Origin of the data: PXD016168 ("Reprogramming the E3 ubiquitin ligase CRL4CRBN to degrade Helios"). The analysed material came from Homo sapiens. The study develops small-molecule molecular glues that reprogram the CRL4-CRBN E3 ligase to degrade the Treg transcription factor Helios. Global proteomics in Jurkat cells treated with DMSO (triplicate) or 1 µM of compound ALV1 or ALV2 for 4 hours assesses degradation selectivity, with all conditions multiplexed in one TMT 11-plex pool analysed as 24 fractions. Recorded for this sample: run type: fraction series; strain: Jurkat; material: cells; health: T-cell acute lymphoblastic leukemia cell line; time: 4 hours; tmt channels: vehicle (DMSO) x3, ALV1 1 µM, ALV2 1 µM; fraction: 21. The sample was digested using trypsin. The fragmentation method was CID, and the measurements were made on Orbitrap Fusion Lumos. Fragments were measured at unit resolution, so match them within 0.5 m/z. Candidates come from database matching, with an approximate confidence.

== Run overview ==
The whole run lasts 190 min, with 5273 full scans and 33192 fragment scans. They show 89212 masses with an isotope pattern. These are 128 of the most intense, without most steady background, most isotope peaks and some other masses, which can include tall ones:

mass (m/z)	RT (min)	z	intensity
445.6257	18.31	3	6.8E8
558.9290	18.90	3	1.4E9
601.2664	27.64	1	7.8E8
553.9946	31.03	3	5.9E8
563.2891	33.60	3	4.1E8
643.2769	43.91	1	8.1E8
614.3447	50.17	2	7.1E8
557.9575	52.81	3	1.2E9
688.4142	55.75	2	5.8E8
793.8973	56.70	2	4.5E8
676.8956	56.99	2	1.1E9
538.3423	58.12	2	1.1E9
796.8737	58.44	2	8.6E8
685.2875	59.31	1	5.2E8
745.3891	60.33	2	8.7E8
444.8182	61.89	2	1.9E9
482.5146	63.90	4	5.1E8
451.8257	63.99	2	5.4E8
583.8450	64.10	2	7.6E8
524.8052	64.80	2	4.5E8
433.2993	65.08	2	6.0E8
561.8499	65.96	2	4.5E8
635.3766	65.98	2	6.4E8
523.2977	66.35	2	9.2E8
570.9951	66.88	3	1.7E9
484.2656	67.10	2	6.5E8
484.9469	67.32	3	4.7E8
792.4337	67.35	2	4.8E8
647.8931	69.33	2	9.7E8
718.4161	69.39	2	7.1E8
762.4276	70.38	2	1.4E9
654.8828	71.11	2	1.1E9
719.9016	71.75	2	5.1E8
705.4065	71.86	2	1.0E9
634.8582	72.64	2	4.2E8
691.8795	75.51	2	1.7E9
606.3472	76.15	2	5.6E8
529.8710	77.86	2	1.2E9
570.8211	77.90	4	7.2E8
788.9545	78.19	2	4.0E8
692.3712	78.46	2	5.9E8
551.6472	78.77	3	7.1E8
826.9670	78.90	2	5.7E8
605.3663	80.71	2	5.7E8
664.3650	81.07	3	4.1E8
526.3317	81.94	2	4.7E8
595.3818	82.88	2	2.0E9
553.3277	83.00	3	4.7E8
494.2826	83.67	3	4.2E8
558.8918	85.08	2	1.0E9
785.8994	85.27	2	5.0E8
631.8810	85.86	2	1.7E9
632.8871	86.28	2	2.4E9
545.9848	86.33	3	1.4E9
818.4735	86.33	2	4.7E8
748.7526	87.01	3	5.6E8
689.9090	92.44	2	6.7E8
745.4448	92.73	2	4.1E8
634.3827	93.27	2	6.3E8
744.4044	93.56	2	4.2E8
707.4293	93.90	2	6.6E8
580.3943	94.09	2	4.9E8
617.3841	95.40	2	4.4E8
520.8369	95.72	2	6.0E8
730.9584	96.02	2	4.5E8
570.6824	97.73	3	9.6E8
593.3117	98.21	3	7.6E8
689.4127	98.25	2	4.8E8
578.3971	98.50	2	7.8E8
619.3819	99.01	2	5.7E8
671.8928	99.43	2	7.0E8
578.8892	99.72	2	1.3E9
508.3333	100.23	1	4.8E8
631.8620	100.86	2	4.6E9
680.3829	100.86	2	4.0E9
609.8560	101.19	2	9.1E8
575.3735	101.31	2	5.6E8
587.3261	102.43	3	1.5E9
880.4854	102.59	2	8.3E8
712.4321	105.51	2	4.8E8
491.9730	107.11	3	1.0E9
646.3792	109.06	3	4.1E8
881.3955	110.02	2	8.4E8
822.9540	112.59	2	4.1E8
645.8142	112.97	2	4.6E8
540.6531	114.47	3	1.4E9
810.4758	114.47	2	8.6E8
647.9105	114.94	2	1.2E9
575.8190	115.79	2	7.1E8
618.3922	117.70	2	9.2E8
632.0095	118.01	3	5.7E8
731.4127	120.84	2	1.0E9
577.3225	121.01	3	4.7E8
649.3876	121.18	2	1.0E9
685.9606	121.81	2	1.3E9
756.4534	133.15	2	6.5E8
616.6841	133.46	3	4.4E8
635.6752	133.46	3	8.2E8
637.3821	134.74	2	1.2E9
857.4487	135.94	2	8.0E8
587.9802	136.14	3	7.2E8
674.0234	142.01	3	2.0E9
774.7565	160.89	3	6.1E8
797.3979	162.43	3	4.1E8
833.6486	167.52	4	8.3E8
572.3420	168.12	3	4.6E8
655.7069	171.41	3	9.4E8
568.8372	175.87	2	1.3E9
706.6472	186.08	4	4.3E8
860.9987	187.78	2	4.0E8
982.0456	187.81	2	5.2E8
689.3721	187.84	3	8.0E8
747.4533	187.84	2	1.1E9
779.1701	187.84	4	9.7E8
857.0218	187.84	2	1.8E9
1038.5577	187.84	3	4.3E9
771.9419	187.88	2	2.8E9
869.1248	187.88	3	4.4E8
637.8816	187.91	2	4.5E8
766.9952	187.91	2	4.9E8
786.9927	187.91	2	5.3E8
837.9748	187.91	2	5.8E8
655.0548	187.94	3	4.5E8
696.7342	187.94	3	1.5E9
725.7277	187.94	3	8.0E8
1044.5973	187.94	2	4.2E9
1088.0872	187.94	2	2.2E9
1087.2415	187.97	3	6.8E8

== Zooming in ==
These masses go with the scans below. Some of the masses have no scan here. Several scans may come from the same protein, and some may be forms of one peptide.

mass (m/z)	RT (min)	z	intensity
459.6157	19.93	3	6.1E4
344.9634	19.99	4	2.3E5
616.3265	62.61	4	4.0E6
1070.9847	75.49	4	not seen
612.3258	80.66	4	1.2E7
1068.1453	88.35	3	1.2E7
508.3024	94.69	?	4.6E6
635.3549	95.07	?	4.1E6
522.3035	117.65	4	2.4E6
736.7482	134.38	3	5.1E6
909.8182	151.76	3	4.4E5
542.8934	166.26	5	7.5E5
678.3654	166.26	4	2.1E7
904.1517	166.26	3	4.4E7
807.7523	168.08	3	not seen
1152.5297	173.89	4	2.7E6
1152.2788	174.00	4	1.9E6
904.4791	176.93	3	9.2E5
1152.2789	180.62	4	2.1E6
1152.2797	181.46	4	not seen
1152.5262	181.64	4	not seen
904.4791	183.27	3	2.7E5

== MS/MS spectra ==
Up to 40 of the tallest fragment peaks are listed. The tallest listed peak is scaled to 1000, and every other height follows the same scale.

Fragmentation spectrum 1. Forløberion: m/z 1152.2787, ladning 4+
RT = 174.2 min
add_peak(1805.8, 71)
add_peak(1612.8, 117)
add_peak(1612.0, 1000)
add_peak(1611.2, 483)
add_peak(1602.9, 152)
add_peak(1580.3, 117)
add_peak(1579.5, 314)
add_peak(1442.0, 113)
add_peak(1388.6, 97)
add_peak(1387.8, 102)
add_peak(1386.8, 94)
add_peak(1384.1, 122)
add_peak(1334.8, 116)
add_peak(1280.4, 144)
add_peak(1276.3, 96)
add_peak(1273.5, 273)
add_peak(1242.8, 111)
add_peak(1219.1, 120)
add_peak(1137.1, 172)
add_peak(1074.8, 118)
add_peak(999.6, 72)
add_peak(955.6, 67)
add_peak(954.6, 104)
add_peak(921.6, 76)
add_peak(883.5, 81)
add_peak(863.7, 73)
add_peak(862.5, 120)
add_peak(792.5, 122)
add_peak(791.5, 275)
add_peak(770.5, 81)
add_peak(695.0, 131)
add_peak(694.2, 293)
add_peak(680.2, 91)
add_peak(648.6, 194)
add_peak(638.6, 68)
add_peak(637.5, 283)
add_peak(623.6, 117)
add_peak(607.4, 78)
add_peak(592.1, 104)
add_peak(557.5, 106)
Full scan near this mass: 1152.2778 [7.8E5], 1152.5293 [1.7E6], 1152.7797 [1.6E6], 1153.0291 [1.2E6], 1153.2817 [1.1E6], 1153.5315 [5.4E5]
Peak labels: 607.4 = y3 +C[Carbamidomethyl]AK[TMT6plex] | 770.5 = y4 +Y | 883.5 = y5 +L | 954.6 = y6 +A | 592.1 = y8²⁺ +EV | 1384.1 = y23²⁺ | 1611.2 = y27²⁺ | 791.5 = b5 | 862.5 = b6 +A | 999.6 = b7 +H | 557.5 = b8²⁺ +N | 1273.5 = b9 +C[Carbamidomethyl] | 637.5 = b9²⁺ | 1386.8 = b10 +I | 694.2 = b10²⁺ | 1602.9 = y13-NH3 | 792.5 = b5 13C | 955.6 = y6 13C
Best match: [TMT6plex]-VSMEDAHNC[Carbamidomethyl]IPELDSETAM[Oxidation]FSVYDGHGGEEVALYC[Carbamidomethyl]AK[TMT6plex]
Confidence: strong, 90%
Competing matches: none
From: Protein phosphatase 1G (PPM1G, O15355)

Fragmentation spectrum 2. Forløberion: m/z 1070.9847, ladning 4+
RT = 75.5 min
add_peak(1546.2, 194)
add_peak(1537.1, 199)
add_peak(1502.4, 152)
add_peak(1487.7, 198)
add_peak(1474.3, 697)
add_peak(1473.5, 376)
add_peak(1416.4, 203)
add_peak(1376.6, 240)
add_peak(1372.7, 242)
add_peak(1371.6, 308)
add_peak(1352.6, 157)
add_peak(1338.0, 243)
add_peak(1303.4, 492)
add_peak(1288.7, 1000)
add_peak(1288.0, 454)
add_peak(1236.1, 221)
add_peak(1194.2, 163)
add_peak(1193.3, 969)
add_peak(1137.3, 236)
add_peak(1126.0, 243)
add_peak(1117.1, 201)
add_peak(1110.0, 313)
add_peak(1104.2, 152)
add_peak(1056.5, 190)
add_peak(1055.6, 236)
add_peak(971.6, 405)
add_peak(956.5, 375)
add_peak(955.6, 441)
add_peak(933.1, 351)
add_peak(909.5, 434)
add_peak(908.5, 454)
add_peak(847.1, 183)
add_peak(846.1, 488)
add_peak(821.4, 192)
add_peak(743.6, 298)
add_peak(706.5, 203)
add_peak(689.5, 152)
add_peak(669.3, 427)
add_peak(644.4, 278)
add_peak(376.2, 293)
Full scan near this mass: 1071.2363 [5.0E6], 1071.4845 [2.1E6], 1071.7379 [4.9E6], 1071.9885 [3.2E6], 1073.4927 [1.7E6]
Peak labels: 376.2 = y1 +K[TMT6plex] | 706.5 = y4 +QSD | 821.4 = y5 +D | 908.5 = y6 +S | 1055.6 = y7 +F | 644.4 = b4 | 743.6 = b5 +V | 955.6 = b7 +PD | 1371.6 = b11 | 1137.3 = b18²⁺ | 1288.0 = b20²⁺ +WD | 1473.5 = b23²⁺ +QQD | 689.5 = y4-NH3 | 1056.5 = y7 13C | 1372.7 = b11 13C
Best match: [TMT6plex]-TQGQVPDSLTDDREEEENWDQQDGSHFSDQSDK[TMT6plex]
Confidence: strong, 90%
Competing matches: none
From: Histone-lysine N-methyltransferase SETD2 (SETD2, Q9BYW2)

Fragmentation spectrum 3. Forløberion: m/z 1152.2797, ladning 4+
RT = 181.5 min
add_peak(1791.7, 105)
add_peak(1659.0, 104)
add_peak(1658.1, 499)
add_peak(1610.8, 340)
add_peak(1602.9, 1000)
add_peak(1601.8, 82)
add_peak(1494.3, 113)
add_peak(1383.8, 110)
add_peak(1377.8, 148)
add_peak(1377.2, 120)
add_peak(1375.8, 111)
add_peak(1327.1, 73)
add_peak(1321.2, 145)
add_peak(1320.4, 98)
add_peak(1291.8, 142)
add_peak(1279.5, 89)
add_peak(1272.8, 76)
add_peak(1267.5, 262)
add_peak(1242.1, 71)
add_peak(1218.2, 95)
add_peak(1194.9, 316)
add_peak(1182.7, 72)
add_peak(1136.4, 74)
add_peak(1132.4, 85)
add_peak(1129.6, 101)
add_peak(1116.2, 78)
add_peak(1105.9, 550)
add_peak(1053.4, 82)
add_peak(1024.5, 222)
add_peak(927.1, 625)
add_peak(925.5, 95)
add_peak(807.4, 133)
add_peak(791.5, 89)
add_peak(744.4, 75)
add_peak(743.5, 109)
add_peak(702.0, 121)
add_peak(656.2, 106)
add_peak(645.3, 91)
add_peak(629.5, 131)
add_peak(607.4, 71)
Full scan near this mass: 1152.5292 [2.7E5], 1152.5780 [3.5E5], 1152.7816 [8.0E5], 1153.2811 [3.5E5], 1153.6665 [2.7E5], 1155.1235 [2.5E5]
Peak labels: 607.4 = y3 +C[Carbamidomethyl]AK[TMT6plex] | 1053.4 = y7 | 1182.7 = y8 +E | 656.2 = y9²⁺ +E | 1116.2 = y18²⁺ | 1375.8 = y23²⁺ | 1602.9 = y27²⁺ | 807.4 = b5 | 1129.6 = b8 +AHN | 645.3 = b9²⁺ +C[Carbamidomethyl] | 702.0 = b10²⁺ +I | 1494.3 = b24²⁺ | 1218.2 = b31³⁺ | 1242.1 = b32³⁺ +A | 1601.8 = y13-H2O | 1272.8 = b9-NH3 | 1267.5 = y21²⁺ or y32³⁺ | 1610.8 = b27-H2O²⁺ or b12-H2O
Best match: [TMT6plex]-VSM[Oxidation]EDAHNC[Carbamidomethyl]IPELDSETAMFSVYDGHGGEEVALYC[Carbamidomethyl]AK[TMT6plex]
Confidence: strong, 85%
Competing matches: another sequence or form (very weak, 15%)
From: Protein phosphatase 1G (PPM1G, O15355)

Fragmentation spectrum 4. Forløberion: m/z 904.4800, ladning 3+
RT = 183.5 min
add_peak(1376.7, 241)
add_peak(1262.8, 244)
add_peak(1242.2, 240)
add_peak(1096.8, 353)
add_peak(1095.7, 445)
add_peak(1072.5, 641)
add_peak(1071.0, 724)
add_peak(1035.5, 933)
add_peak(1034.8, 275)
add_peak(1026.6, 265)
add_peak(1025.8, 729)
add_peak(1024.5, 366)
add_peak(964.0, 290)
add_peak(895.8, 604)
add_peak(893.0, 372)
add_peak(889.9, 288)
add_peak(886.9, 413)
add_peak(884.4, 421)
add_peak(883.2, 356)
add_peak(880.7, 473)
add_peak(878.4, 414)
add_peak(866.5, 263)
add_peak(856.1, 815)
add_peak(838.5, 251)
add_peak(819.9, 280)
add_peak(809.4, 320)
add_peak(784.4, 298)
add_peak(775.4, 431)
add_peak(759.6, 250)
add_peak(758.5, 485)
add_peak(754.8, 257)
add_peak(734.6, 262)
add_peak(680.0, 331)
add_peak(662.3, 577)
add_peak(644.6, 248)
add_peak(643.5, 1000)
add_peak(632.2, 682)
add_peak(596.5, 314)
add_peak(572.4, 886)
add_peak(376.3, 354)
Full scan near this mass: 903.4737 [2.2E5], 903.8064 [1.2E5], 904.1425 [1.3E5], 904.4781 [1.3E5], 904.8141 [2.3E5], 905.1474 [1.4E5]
Peak labels: 376.3 = y1 +K[TMT6plex] | 572.4 = y3 +PV | 643.5 = y4 +A | 758.5 = y5 +D | 895.8 = y6 +H | 1024.5 = y7 +Q[Deamidated] | 1095.7 = y8 +A | 1025.8 = y17²⁺ | 662.3 = b3 +[TMT6plex]-MWD | 775.4 = b4 +L | 1262.8 = b9 | 809.4 = b12²⁺ +IQI | 1034.8 = b16²⁺ | 644.6 = y4 13C | 759.6 = y5 13C | 1096.8 = y8 13C
Best match: [TMT6plex]-MWDLSSNQAIQIAQ[Deamidated]HDAPVK[TMT6plex]
Confidence: moderate, 80%
Competing matches: [TMT6plex]-MWDLSSN[Deamidated]QAIQIAQHDAPVK[TMT6plex] (very weak, 10%)
From: mRNA export factor RAE1 (RAE1, P78406)

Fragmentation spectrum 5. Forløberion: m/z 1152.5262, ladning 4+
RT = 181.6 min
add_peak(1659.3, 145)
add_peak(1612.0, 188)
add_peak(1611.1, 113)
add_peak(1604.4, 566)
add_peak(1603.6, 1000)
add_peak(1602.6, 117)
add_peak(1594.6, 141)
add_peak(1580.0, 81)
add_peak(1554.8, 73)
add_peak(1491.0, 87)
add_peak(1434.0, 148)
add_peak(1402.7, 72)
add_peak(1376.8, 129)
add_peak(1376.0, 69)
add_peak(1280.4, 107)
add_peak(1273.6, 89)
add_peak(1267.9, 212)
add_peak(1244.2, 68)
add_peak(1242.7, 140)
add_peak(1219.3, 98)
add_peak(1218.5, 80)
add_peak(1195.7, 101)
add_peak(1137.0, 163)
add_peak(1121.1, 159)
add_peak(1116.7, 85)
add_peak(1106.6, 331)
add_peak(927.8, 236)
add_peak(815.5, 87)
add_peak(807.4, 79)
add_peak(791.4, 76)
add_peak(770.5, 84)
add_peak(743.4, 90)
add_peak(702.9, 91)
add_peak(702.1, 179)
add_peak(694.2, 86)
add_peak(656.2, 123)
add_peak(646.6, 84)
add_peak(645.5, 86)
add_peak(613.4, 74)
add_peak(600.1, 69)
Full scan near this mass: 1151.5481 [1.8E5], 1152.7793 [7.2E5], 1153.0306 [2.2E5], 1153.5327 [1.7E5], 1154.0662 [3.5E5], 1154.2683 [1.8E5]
Peak labels: 770.5 = y4 | 1376.0 = y23²⁺ | 1659.3 = y28²⁺ | 1106.6 = y28³⁺ | 1244.2 = y31³⁺ +HN[Deamidated]C[Carbamidomethyl] | 807.4 = b5 | 815.5 = b12²⁺ | 1273.6 = b9-NH3 | 1611.1 = b27-H2O²⁺ | 1267.9 = y21²⁺ or y32³⁺
Best match: [TMT6plex]-VSM[Oxidation]EDAHN[Deamidated]C[Carbamidomethyl]IPELDSETAMFSVYDGHGGEEVALYC[Carbamidomethyl]AK[TMT6plex]
Confidence: very weak, 20%
Competing matches: [TMT6plex]-VSM[Oxidation]EDAHNC[Carbamidomethyl]IPELDSETAMFSVYDGHGGEEVALYC[Carbamidomethyl]AK[TMT6plex] picked at isotope +1 (very weak, 5%); [TMT6plex]-VSMEDAHN[Deamidated]C[Carbamidomethyl]IPELDSETAM[Oxidation]FSVYDGHGGEEVALYC[Carbamidomethyl]AK[TMT6plex] (very weak, 5%); another sequence or form (moderate, 70%)
From: Protein phosphatase 1G (PPM1G, O15355), if the peptide is right

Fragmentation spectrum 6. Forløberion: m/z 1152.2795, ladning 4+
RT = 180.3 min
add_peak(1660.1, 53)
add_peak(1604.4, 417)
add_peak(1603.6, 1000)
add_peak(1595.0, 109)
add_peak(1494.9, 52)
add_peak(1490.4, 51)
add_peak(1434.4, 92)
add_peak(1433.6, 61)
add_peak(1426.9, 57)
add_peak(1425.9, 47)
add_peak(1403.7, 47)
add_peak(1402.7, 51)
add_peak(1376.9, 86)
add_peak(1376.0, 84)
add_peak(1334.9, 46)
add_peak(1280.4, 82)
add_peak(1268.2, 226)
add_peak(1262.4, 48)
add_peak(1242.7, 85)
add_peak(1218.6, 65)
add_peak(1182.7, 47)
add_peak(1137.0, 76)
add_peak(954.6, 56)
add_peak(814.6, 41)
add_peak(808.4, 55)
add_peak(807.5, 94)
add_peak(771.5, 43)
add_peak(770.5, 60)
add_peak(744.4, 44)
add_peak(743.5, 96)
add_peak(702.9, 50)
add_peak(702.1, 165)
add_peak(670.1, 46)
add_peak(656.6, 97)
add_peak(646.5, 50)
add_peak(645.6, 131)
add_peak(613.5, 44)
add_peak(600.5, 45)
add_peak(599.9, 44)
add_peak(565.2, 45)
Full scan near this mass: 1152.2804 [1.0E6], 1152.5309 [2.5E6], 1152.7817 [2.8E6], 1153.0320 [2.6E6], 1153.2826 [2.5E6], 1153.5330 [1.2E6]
The same precursor as scan 3. Recurring here: that scan's b5, b9²⁺, b10²⁺, y8, y9²⁺ and y23²⁺.
Peak labels: 770.5 = y4 | 954.6 = y6 +AL | 1182.7 = y8 +EV | 656.6 = y9²⁺ +E | 1425.9 = y11 +GG | 1376.0 = y23²⁺ | 1433.6 = y24²⁺ +D | 1426.9 = y36³⁺ | 807.5 = b5 | 565.2 = b8²⁺ +AHN | 645.6 = b9²⁺ +C[Carbamidomethyl] | 1402.7 = b10 +I | 702.1 = b10²⁺ | 1262.4 = b20²⁺ | 808.4 = b5 13C | 1403.7 = b10 13C
Best match: [TMT6plex]-VSM[Oxidation]EDAHNC[Carbamidomethyl]IPELDSETAMFSVYDGHGGEEVALYC[Carbamidomethyl]AK[TMT6plex]
Confidence: strong, 90%
Competing matches: none
From: Protein phosphatase 1G (PPM1G, O15355)

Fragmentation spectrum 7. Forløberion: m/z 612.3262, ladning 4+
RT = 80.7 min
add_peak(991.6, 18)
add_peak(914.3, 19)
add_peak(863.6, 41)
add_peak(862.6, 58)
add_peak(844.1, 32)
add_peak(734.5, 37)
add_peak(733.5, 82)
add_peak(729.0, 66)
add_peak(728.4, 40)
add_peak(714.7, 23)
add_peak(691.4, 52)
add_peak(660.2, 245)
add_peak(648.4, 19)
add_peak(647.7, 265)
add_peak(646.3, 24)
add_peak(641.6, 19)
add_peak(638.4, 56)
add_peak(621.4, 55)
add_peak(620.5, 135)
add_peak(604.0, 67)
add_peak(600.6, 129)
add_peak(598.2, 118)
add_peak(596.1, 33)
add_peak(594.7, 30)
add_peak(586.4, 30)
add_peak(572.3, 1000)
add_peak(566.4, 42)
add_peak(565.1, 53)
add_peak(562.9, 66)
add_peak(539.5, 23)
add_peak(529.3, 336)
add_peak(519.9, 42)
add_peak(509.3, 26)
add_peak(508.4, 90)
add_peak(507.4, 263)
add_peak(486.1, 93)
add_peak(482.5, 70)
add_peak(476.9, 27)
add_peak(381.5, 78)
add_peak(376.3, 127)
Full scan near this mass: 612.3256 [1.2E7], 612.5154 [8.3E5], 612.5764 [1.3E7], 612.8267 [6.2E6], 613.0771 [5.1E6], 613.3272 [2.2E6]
Peak labels: 376.3 = y1 +K[TMT6plex] | 507.4 = y2 +M | 620.5 = y3 +L | 733.5 = y4 +L | 862.6 = y5 +E | 991.6 = y6 +E | 381.5 = b4²⁺ | 539.5 = b7²⁺ +SDN | 596.1 = b8²⁺ +L | 660.2 = b9²⁺ +Q | 728.4 = b10²⁺ +H | 486.1 = b10³⁺ | 529.3 = b11³⁺ +E | 572.3 = b12³⁺ +E | 647.7 = b14³⁺ +LL | 508.4 = y2 13C | 621.4 = y3 13C | 734.5 = y4 13C | 863.6 = y5 13C
Best match: [TMT6plex]-RPYDSDNLQHEELLMK[TMT6plex]
Confidence: very strong, 99%
Competing matches: none
From: ELMO domain-containing protein 2 (ELMOD2, Q8IZ81)

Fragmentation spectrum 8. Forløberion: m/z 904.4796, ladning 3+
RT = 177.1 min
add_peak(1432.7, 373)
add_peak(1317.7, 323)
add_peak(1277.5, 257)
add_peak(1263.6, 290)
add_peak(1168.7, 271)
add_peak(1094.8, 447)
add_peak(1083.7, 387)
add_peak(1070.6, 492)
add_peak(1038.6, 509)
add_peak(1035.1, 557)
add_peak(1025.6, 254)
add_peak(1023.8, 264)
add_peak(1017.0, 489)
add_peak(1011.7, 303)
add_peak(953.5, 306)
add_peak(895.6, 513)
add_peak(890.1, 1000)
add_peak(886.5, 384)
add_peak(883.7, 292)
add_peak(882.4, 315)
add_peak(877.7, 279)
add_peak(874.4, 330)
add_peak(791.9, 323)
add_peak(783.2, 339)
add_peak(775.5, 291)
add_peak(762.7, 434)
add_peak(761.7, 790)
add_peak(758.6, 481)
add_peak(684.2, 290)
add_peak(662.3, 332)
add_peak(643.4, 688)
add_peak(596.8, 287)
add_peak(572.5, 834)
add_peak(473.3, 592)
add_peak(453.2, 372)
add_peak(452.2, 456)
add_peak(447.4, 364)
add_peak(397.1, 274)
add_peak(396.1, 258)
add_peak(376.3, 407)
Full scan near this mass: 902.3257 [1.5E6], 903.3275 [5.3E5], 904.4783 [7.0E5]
Peak labels: 376.3 = y1 +K[TMT6plex] | 572.5 = y3 +PV | 643.4 = y4 +A | 758.6 = y5 +D | 895.6 = y6 +H | 1023.8 = y7 +Q | 1094.8 = y8 +A | 882.4 = y14²⁺ | 1025.6 = y17²⁺ +LSS | 684.2 = y17³⁺ | 662.3 = b3 +[TMT6plex]-MWD | 775.5 = b4 +L | 596.8 = b8²⁺ | 1263.6 = b9 +A | 1035.1 = b16²⁺ | 1070.6 = b17²⁺ +A | 1168.7 = b19²⁺ +PV | 877.7 = y6-H2O
Best match: [TMT6plex]-MWDLSSN[Deamidated]QAIQIAQHDAPVK[TMT6plex]
Confidence: weak, 55%
Competing matches: [TMT6plex]-MWDLSSNQ[Deamidated]AIQIAQHDAPVK[TMT6plex] (weak, 40%)
From: mRNA export factor RAE1 (RAE1, P78406)

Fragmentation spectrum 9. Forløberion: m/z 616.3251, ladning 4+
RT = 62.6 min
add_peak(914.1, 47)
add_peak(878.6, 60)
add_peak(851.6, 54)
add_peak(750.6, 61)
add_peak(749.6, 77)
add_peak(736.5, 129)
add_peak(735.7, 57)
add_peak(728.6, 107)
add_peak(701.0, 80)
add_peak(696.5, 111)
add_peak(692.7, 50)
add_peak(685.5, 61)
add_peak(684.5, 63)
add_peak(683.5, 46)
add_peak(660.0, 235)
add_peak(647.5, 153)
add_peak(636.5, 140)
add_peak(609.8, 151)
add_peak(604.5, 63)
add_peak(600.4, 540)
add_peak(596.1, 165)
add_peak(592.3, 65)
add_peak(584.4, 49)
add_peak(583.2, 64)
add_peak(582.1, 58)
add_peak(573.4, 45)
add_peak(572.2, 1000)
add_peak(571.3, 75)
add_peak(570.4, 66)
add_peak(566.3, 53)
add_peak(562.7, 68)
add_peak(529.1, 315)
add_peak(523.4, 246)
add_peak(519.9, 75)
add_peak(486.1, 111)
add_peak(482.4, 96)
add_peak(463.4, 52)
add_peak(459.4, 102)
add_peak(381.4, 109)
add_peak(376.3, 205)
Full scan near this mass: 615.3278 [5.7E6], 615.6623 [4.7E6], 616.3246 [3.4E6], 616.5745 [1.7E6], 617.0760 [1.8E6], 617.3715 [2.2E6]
Relative to scan 7, this peptide measures about 16.00 Da heavier. Shared peaks include that scan's b8²⁺, b9²⁺, b10²⁺, b10³⁺, b11³⁺, b12³⁺, b14³⁺ and y1. Moved by the same mass: that scan's y2 to 523.4, y3 to 636.5, y4 to 749.6, y5 to 878.6.
Peak labels: 376.3 = y1 +K[TMT6plex] | 523.4 = y2 +M[Oxidation] | 636.5 = y3 +L | 749.6 = y4 +L | 878.6 = y5 +E | 851.6 = y12²⁺ | 381.4 = b4²⁺ | 482.4 = b6²⁺ +SD | 596.1 = b8²⁺ +NL | 660.0 = b9²⁺ +Q | 728.6 = b10²⁺ +H | 486.1 = b10³⁺ | 529.1 = b11³⁺ +E | 572.2 = b12³⁺ +E | 914.1 = b13²⁺ +L | 609.8 = b13³⁺ | 647.5 = b14³⁺ +L | 696.5 = b15³⁺ +M[Oxidation]
Best match: [TMT6plex]-RPYDSDNLQHEELLM[Oxidation]K[TMT6plex]
Confidence: very strong, 99%
Competing matches: none
From: ELMO domain-containing protein 2 (ELMOD2, Q8IZ81)

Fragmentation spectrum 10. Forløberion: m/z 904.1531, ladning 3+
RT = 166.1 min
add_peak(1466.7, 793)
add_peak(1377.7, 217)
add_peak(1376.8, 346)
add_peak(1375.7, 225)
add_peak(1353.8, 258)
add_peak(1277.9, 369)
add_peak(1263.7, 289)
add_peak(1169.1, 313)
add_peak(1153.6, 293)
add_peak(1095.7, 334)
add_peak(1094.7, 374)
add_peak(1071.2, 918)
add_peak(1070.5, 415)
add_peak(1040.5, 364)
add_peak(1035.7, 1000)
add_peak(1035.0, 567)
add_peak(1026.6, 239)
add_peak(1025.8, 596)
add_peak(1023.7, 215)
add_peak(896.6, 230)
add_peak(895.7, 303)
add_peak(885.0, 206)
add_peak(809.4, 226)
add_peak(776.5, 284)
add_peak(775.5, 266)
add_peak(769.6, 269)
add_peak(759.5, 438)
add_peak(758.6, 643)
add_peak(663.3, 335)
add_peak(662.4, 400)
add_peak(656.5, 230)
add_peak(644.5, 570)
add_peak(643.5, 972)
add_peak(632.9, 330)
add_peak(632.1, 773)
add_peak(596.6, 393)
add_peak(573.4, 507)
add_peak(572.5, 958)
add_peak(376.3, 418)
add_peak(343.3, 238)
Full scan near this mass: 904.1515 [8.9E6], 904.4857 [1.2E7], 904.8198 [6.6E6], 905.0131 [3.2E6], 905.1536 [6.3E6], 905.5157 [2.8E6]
Peak labels: 376.3 = y1 +K[TMT6plex] | 572.5 = y3 +PV | 643.5 = y4 +A | 758.6 = y5 +D | 895.7 = y6 +H | 1023.7 = y7 +Q | 1094.7 = y8 +A | 662.4 = b3 +[TMT6plex]-MWD | 775.5 = b4 +L | 1375.7 = b10 | 809.4 = b12²⁺ +QI | 1035.0 = b16²⁺ | 1070.5 = b17²⁺ +A
Best match: [TMT6plex]-MWDLSSNQAIQIAQHDAPVK[TMT6plex]
Confidence: very strong, 99%
Competing matches: none
From: mRNA export factor RAE1 (RAE1, P78406)

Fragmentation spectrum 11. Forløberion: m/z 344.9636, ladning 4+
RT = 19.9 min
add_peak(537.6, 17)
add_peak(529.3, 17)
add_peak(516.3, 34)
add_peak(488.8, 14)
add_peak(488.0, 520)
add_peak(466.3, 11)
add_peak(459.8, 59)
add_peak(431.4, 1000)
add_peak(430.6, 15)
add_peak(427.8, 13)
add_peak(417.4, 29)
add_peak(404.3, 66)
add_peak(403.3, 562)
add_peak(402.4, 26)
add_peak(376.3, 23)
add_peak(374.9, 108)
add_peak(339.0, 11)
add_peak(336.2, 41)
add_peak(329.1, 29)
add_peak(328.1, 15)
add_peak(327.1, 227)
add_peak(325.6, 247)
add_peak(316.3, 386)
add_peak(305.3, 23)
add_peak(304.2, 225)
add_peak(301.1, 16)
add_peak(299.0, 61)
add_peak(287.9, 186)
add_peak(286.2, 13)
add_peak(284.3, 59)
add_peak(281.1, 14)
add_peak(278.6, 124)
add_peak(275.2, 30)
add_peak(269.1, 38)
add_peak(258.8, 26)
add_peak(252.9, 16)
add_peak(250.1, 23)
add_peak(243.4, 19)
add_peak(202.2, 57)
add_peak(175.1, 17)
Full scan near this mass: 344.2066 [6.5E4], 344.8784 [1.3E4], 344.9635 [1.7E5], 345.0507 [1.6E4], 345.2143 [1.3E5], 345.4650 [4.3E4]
Peak labels: 304.2 = y2 +ER | 403.3 = y3 +V | 516.3 = y4 +L | 258.8 = y4²⁺ | 374.9 = b4²⁺ | 431.4 = b5²⁺ +L | 287.9 = b5³⁺ | 488.0 = b6²⁺ +L | 325.6 = b6³⁺ | 404.3 = y3 13C
Best match: [TMT6plex]-HRPQLLVER
Confidence: very strong, 99%
Competing matches: none
From: Glutamine--tRNA ligase (QARS1, P47897)

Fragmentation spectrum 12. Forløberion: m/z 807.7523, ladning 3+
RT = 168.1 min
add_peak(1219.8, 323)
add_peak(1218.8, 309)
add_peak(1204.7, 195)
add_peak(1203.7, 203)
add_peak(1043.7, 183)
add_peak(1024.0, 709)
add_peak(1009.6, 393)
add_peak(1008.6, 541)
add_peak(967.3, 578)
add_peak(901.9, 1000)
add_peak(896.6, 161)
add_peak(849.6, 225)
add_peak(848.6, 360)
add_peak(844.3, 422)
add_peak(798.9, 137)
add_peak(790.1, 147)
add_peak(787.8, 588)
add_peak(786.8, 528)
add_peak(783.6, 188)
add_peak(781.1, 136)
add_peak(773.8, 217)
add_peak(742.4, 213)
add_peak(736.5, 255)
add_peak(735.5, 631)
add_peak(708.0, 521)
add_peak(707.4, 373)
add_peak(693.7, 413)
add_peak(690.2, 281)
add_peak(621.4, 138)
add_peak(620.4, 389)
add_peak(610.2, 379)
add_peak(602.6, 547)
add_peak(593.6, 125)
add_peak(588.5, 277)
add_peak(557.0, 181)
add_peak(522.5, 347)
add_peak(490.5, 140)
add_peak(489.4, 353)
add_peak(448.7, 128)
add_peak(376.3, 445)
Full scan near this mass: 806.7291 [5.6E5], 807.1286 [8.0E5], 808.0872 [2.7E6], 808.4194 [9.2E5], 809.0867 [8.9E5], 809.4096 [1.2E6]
Peak labels: 376.3 = y1 +K[TMT6plex] | 489.4 = y2 +L | 620.4 = y3 +M | 735.5 = y4 +D | 848.6 = y5 +L | 1008.6 = y6 +C[Carbamidomethyl] | 1218.8 = y8 +PI | 610.2 = y8²⁺ | 690.2 = y9²⁺ +C[Carbamidomethyl] | 783.6 = b5 | 896.6 = b6 +L | 448.7 = b6²⁺ | 1043.7 = b7 +M[Oxidation] | 522.5 = b7²⁺ | 1203.7 = b8 +C[Carbamidomethyl] | 602.6 = b8²⁺ | 707.4 = b10²⁺ +PI | 787.8 = b11²⁺ +C[Carbamidomethyl] | 844.3 = b12²⁺ +L | 901.9 = b13²⁺ +D | 967.3 = b14²⁺ +M | 593.6 = b8-H2O²⁺ | 490.5 = y2 13C | 621.4 = y3 13C | 736.5 = y4 13C | 849.6 = y5 13C | 1009.6 = y6 13C | 1204.7 = b8 13C
Best match: [TMT6plex]-SLHSELM[Oxidation]C[Carbamidomethyl]PIC[Carbamidomethyl]LDMLK[TMT6plex]
Confidence: very strong, 99%
Competing matches: none
From: E3 ubiquitin-protein ligase RING2 (RNF2, Q99496) (or a close relative)

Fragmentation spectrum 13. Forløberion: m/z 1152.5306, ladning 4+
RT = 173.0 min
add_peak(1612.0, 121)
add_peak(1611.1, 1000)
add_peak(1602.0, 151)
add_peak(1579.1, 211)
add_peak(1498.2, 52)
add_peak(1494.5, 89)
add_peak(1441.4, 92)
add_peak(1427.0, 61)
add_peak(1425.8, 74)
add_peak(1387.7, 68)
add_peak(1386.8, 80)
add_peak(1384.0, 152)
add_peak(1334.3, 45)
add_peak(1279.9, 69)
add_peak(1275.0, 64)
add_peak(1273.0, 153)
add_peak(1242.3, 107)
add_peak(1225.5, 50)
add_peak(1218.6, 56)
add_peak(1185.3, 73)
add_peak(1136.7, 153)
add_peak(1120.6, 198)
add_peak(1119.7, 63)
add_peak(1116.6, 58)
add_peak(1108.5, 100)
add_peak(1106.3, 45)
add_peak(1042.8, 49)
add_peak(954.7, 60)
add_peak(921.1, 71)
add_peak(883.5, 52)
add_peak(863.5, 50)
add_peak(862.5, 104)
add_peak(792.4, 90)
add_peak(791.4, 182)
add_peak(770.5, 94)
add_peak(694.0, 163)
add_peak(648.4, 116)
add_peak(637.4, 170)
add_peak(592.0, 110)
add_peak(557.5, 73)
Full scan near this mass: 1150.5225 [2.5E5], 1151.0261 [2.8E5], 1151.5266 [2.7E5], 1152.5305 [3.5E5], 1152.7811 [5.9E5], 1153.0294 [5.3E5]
Peak labels: 770.5 = y4 | 883.5 = y5 +L | 954.7 = y6 +A | 592.0 = y8²⁺ +EV | 1425.8 = y11 +GGE | 1042.8 = y17²⁺ | 1225.5 = y20²⁺ +AM[Oxidation]F | 1384.0 = y23²⁺ +SET | 1441.4 = y24²⁺ +D | 1611.1 = y27²⁺ +PEL | 1273.0 = y32³⁺ | 791.4 = b5 | 862.5 = b6 +A | 557.5 = b8²⁺ +HN | 637.4 = b9²⁺ +C[Carbamidomethyl] | 1386.8 = b10 +I | 694.0 = b10²⁺ | 921.1 = b14²⁺ | 1494.5 = b24²⁺ | 1242.3 = b32³⁺ | 648.4 = a4 | 792.4 = b5 13C | 1387.7 = b10 13C | 1427.0 = y11 13C
Best match: [TMT6plex]-VSMEDAHNC[Carbamidomethyl]IPELDSETAM[Oxidation]FSVYDGHGGEEVALYC[Carbamidomethyl]AK[TMT6plex] picked at isotope +1
Confidence: very strong, 98%
Competing matches: none
From: Protein phosphatase 1G (PPM1G, O15355)

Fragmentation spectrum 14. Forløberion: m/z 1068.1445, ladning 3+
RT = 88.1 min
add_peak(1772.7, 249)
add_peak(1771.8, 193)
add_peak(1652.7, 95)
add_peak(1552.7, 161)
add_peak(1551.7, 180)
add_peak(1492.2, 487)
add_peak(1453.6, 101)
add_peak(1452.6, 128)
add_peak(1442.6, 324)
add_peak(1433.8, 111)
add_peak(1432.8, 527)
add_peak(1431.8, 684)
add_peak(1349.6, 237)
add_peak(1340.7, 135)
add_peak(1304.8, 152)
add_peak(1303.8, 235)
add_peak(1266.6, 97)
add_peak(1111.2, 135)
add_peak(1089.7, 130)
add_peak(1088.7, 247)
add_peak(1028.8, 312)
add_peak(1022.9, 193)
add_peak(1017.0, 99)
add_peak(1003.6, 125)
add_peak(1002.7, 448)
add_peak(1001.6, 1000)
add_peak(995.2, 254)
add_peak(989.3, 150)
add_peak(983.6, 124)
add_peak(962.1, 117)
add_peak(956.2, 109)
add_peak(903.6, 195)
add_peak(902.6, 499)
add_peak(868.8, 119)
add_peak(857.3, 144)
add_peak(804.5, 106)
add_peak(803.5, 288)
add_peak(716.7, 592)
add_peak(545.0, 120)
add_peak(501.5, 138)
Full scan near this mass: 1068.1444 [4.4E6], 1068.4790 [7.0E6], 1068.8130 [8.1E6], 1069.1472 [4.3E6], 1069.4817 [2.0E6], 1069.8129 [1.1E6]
Peak labels: 1771.8 = y16 | 803.5 = b5 | 902.6 = b6 +V | 1001.6 = b7 +V | 501.5 = b7²⁺ | 1088.7 = b8 +S | 545.0 = b8²⁺ | 1303.8 = b10 +SQ | 1431.8 = b11 +Q | 716.7 = b11²⁺ | 1349.6 = b22²⁺ | 1442.6 = b24²⁺ +GE | 857.3 = b14-H2O²⁺ | 983.6 = b7-H2O or y9 | 804.5 = b5 13C | 903.6 = b6 13C | 1002.7 = b7 13C | 1089.7 = b8 13C | 1304.8 = b10 13C | 1432.8 = b11 13C | 1772.7 = y16 13C
Best match: [TMT6plex]-ESDLEVVSSQQPTTNC[Carbamidomethyl]QSSC[Carbamidomethyl]TEGEVTT
Confidence: strong, 90%
Competing matches: none
From: C2 domain-containing protein 5 (C2CD5, Q86YS7)

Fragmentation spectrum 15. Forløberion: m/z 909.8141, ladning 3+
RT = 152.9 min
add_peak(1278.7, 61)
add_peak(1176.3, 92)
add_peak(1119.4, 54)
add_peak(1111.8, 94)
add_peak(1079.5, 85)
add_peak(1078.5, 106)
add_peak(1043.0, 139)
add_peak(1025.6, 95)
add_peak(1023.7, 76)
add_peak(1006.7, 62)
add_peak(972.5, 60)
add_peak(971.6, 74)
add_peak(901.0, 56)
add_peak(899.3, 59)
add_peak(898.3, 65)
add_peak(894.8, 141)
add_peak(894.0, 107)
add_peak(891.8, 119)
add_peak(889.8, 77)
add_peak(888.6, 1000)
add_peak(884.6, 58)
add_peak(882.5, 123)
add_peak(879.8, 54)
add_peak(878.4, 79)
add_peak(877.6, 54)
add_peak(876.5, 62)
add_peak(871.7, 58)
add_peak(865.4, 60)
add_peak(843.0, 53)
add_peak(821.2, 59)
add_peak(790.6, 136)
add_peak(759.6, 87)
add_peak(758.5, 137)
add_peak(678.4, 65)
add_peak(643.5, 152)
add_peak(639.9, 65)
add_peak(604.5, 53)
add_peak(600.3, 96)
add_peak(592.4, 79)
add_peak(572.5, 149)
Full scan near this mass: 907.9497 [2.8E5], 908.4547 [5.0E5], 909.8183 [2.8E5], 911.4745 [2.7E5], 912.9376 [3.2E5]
Relative to scan 10, the neutral mass is about 16.98 Da heavier. Shared peaks include that scan's y3, y4, y5 and y7. Shifted by that mass, divided by the ion's charge: scan 10's b16²⁺ to 1043.0.
Peak labels: 572.5 = y3 +PVK[TMT6plex] | 643.5 = y4 +A | 758.5 = y5 +D | 1023.7 = y7 +QH | 882.5 = y14²⁺ | 1025.6 = y17²⁺ +LSS | 1176.3 = y19²⁺ +WD | 678.4 = b3 +[TMT6plex]-M[Oxidation]WD | 878.4 = b5 +LS | 1278.7 = b9 | 1043.0 = b16²⁺ | 1078.5 = b17²⁺ +A | 1006.7 = y7-NH3 | 759.6 = y5 13C
Best match: [TMT6plex]-M[Oxidation]WDLSSNQAIQ[Deamidated]IAQHDAPVK[TMT6plex]
Confidence: weak, 60%
Competing matches: [TMT6plex]-M[Oxidation]WDLSSNQ[Deamidated]AIQIAQHDAPVK[TMT6plex] (very weak, 10%); [TMT6plex]-M[Oxidation]WDLSSNQAIQIAQ[Deamidated]HDAPVK[TMT6plex] (very weak, 5%); [TMT6plex]-M[Oxidation]WDLSSN[Deamidated]QAIQIAQHDAPVK[TMT6plex] (very weak, 5%)
From: mRNA export factor RAE1 (RAE1, P78406)

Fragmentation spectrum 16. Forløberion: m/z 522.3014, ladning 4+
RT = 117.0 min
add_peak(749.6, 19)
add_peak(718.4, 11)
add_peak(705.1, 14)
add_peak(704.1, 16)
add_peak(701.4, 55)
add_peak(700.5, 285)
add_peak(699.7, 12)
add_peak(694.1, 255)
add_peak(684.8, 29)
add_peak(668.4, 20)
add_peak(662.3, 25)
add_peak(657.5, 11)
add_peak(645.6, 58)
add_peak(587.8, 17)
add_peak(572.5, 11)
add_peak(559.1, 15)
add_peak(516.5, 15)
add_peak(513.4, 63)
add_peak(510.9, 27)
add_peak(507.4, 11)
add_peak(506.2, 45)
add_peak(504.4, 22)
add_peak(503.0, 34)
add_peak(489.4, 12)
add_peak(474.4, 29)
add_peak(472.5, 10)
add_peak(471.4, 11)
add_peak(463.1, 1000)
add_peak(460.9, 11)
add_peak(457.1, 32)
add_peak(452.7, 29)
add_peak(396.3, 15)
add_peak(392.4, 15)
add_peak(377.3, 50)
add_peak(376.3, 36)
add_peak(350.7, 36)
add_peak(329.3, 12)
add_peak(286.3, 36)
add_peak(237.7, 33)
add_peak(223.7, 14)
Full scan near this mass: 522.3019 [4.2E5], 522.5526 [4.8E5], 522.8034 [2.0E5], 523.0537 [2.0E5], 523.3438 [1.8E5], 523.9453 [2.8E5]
Peak labels: 376.3 = y1 +K[TMT6plex] | 503.0 = y7²⁺ | 645.6 = y10²⁺ +N[Deamidated]GI | 694.1 = y11²⁺ +P | 463.1 = y11³⁺ | 506.2 = y12³⁺ +E | 377.3 = b1 +[TMT6plex]-F | 474.4 = b2 +P | 700.5 = b4 +PE | 701.4 = b4 13C
Best match: [TMT6plex]-FPPEPN[Deamidated]GILHIGHAK[TMT6plex]
Confidence: strong, 95%
Competing matches: none
From: Glutamine--tRNA ligase (QARS1, P47897)

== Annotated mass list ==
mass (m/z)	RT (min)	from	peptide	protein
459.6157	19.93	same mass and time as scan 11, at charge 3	[TMT6plex]-HRPQLLVER	QARS1
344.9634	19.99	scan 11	[TMT6plex]-HRPQLLVER	QARS1
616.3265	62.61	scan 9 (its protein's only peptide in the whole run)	[TMT6plex]-RPYDSDNLQHEELLM[Oxidation]K[TMT6plex]	ELMOD2 (rests on one peptide)
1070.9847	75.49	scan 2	[TMT6plex]-TQGQVPDSLTDDREEEENWDQQDGSHFSDQSDK[TMT6plex]	SETD2
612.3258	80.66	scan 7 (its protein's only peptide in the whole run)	[TMT6plex]-RPYDSDNLQHEELLMK[TMT6plex]	ELMOD2 (rests on one peptide)
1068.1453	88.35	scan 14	[TMT6plex]-ESDLEVVSSQQPTTNC[Carbamidomethyl]QSSC[Carbamidomethyl]TEGEVTT	C2CD5
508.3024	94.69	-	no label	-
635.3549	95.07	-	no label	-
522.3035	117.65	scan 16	[TMT6plex]-FPPEPN[Deamidated]GILHIGHAK[TMT6plex]	QARS1
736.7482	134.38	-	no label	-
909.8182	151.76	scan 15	[TMT6plex]-M[Oxidation]WDLSSNQAIQ[Deamidated]IAQHDAPVK[TMT6plex] (site uncertain)	RAE1
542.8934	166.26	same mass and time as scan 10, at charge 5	[TMT6plex]-MWDLSSNQAIQIAQHDAPVK[TMT6plex]	RAE1
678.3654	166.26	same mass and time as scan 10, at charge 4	[TMT6plex]-MWDLSSNQAIQIAQHDAPVK[TMT6plex]	RAE1
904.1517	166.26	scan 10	[TMT6plex]-MWDLSSNQAIQIAQHDAPVK[TMT6plex]	RAE1
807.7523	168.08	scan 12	[TMT6plex]-SLHSELM[Oxidation]C[Carbamidomethyl]PIC[Carbamidomethyl]LDMLK[TMT6plex]	RNF2 (or a close relative)
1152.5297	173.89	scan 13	[TMT6plex]-VSMEDAHNC[Carbamidomethyl]IPELDSETAM[Oxidation]FSVYDGHGGEEVALYC[Carbamidomethyl]AK[TMT6plex] picked at isotope +1	PPM1G
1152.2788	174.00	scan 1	[TMT6plex]-VSMEDAHNC[Carbamidomethyl]IPELDSETAM[Oxidation]FSVYDGHGGEEVALYC[Carbamidomethyl]AK[TMT6plex]	PPM1G
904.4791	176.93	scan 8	[TMT6plex]-MWDLSSN[Deamidated]QAIQIAQHDAPVK[TMT6plex] (site uncertain)	RAE1
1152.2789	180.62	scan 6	[TMT6plex]-VSM[Oxidation]EDAHNC[Carbamidomethyl]IPELDSETAMFSVYDGHGGEEVALYC[Carbamidomethyl]AK[TMT6plex]	PPM1G
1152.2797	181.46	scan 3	[TMT6plex]-VSM[Oxidation]EDAHNC[Carbamidomethyl]IPELDSETAMFSVYDGHGGEEVALYC[Carbamidomethyl]AK[TMT6plex]	PPM1G
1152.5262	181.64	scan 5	[TMT6plex]-VSM[Oxidation]EDAHN[Deamidated]C[Carbamidomethyl]IPELDSETAMFSVYDGHGGEEVALYC[Carbamidomethyl]AK[TMT6plex] (only a guess)	PPM1G, if the peptide is right
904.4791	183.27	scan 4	[TMT6plex]-MWDLSSNQAIQIAQ[Deamidated]HDAPVK[TMT6plex] (site uncertain)	RAE1

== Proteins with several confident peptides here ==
- Scans 11 and 16: 2 peptides of Glutamine--tRNA ligase (QARS1, P47897). These scans cover residues 133-141 and 268-282 of its 775 residues.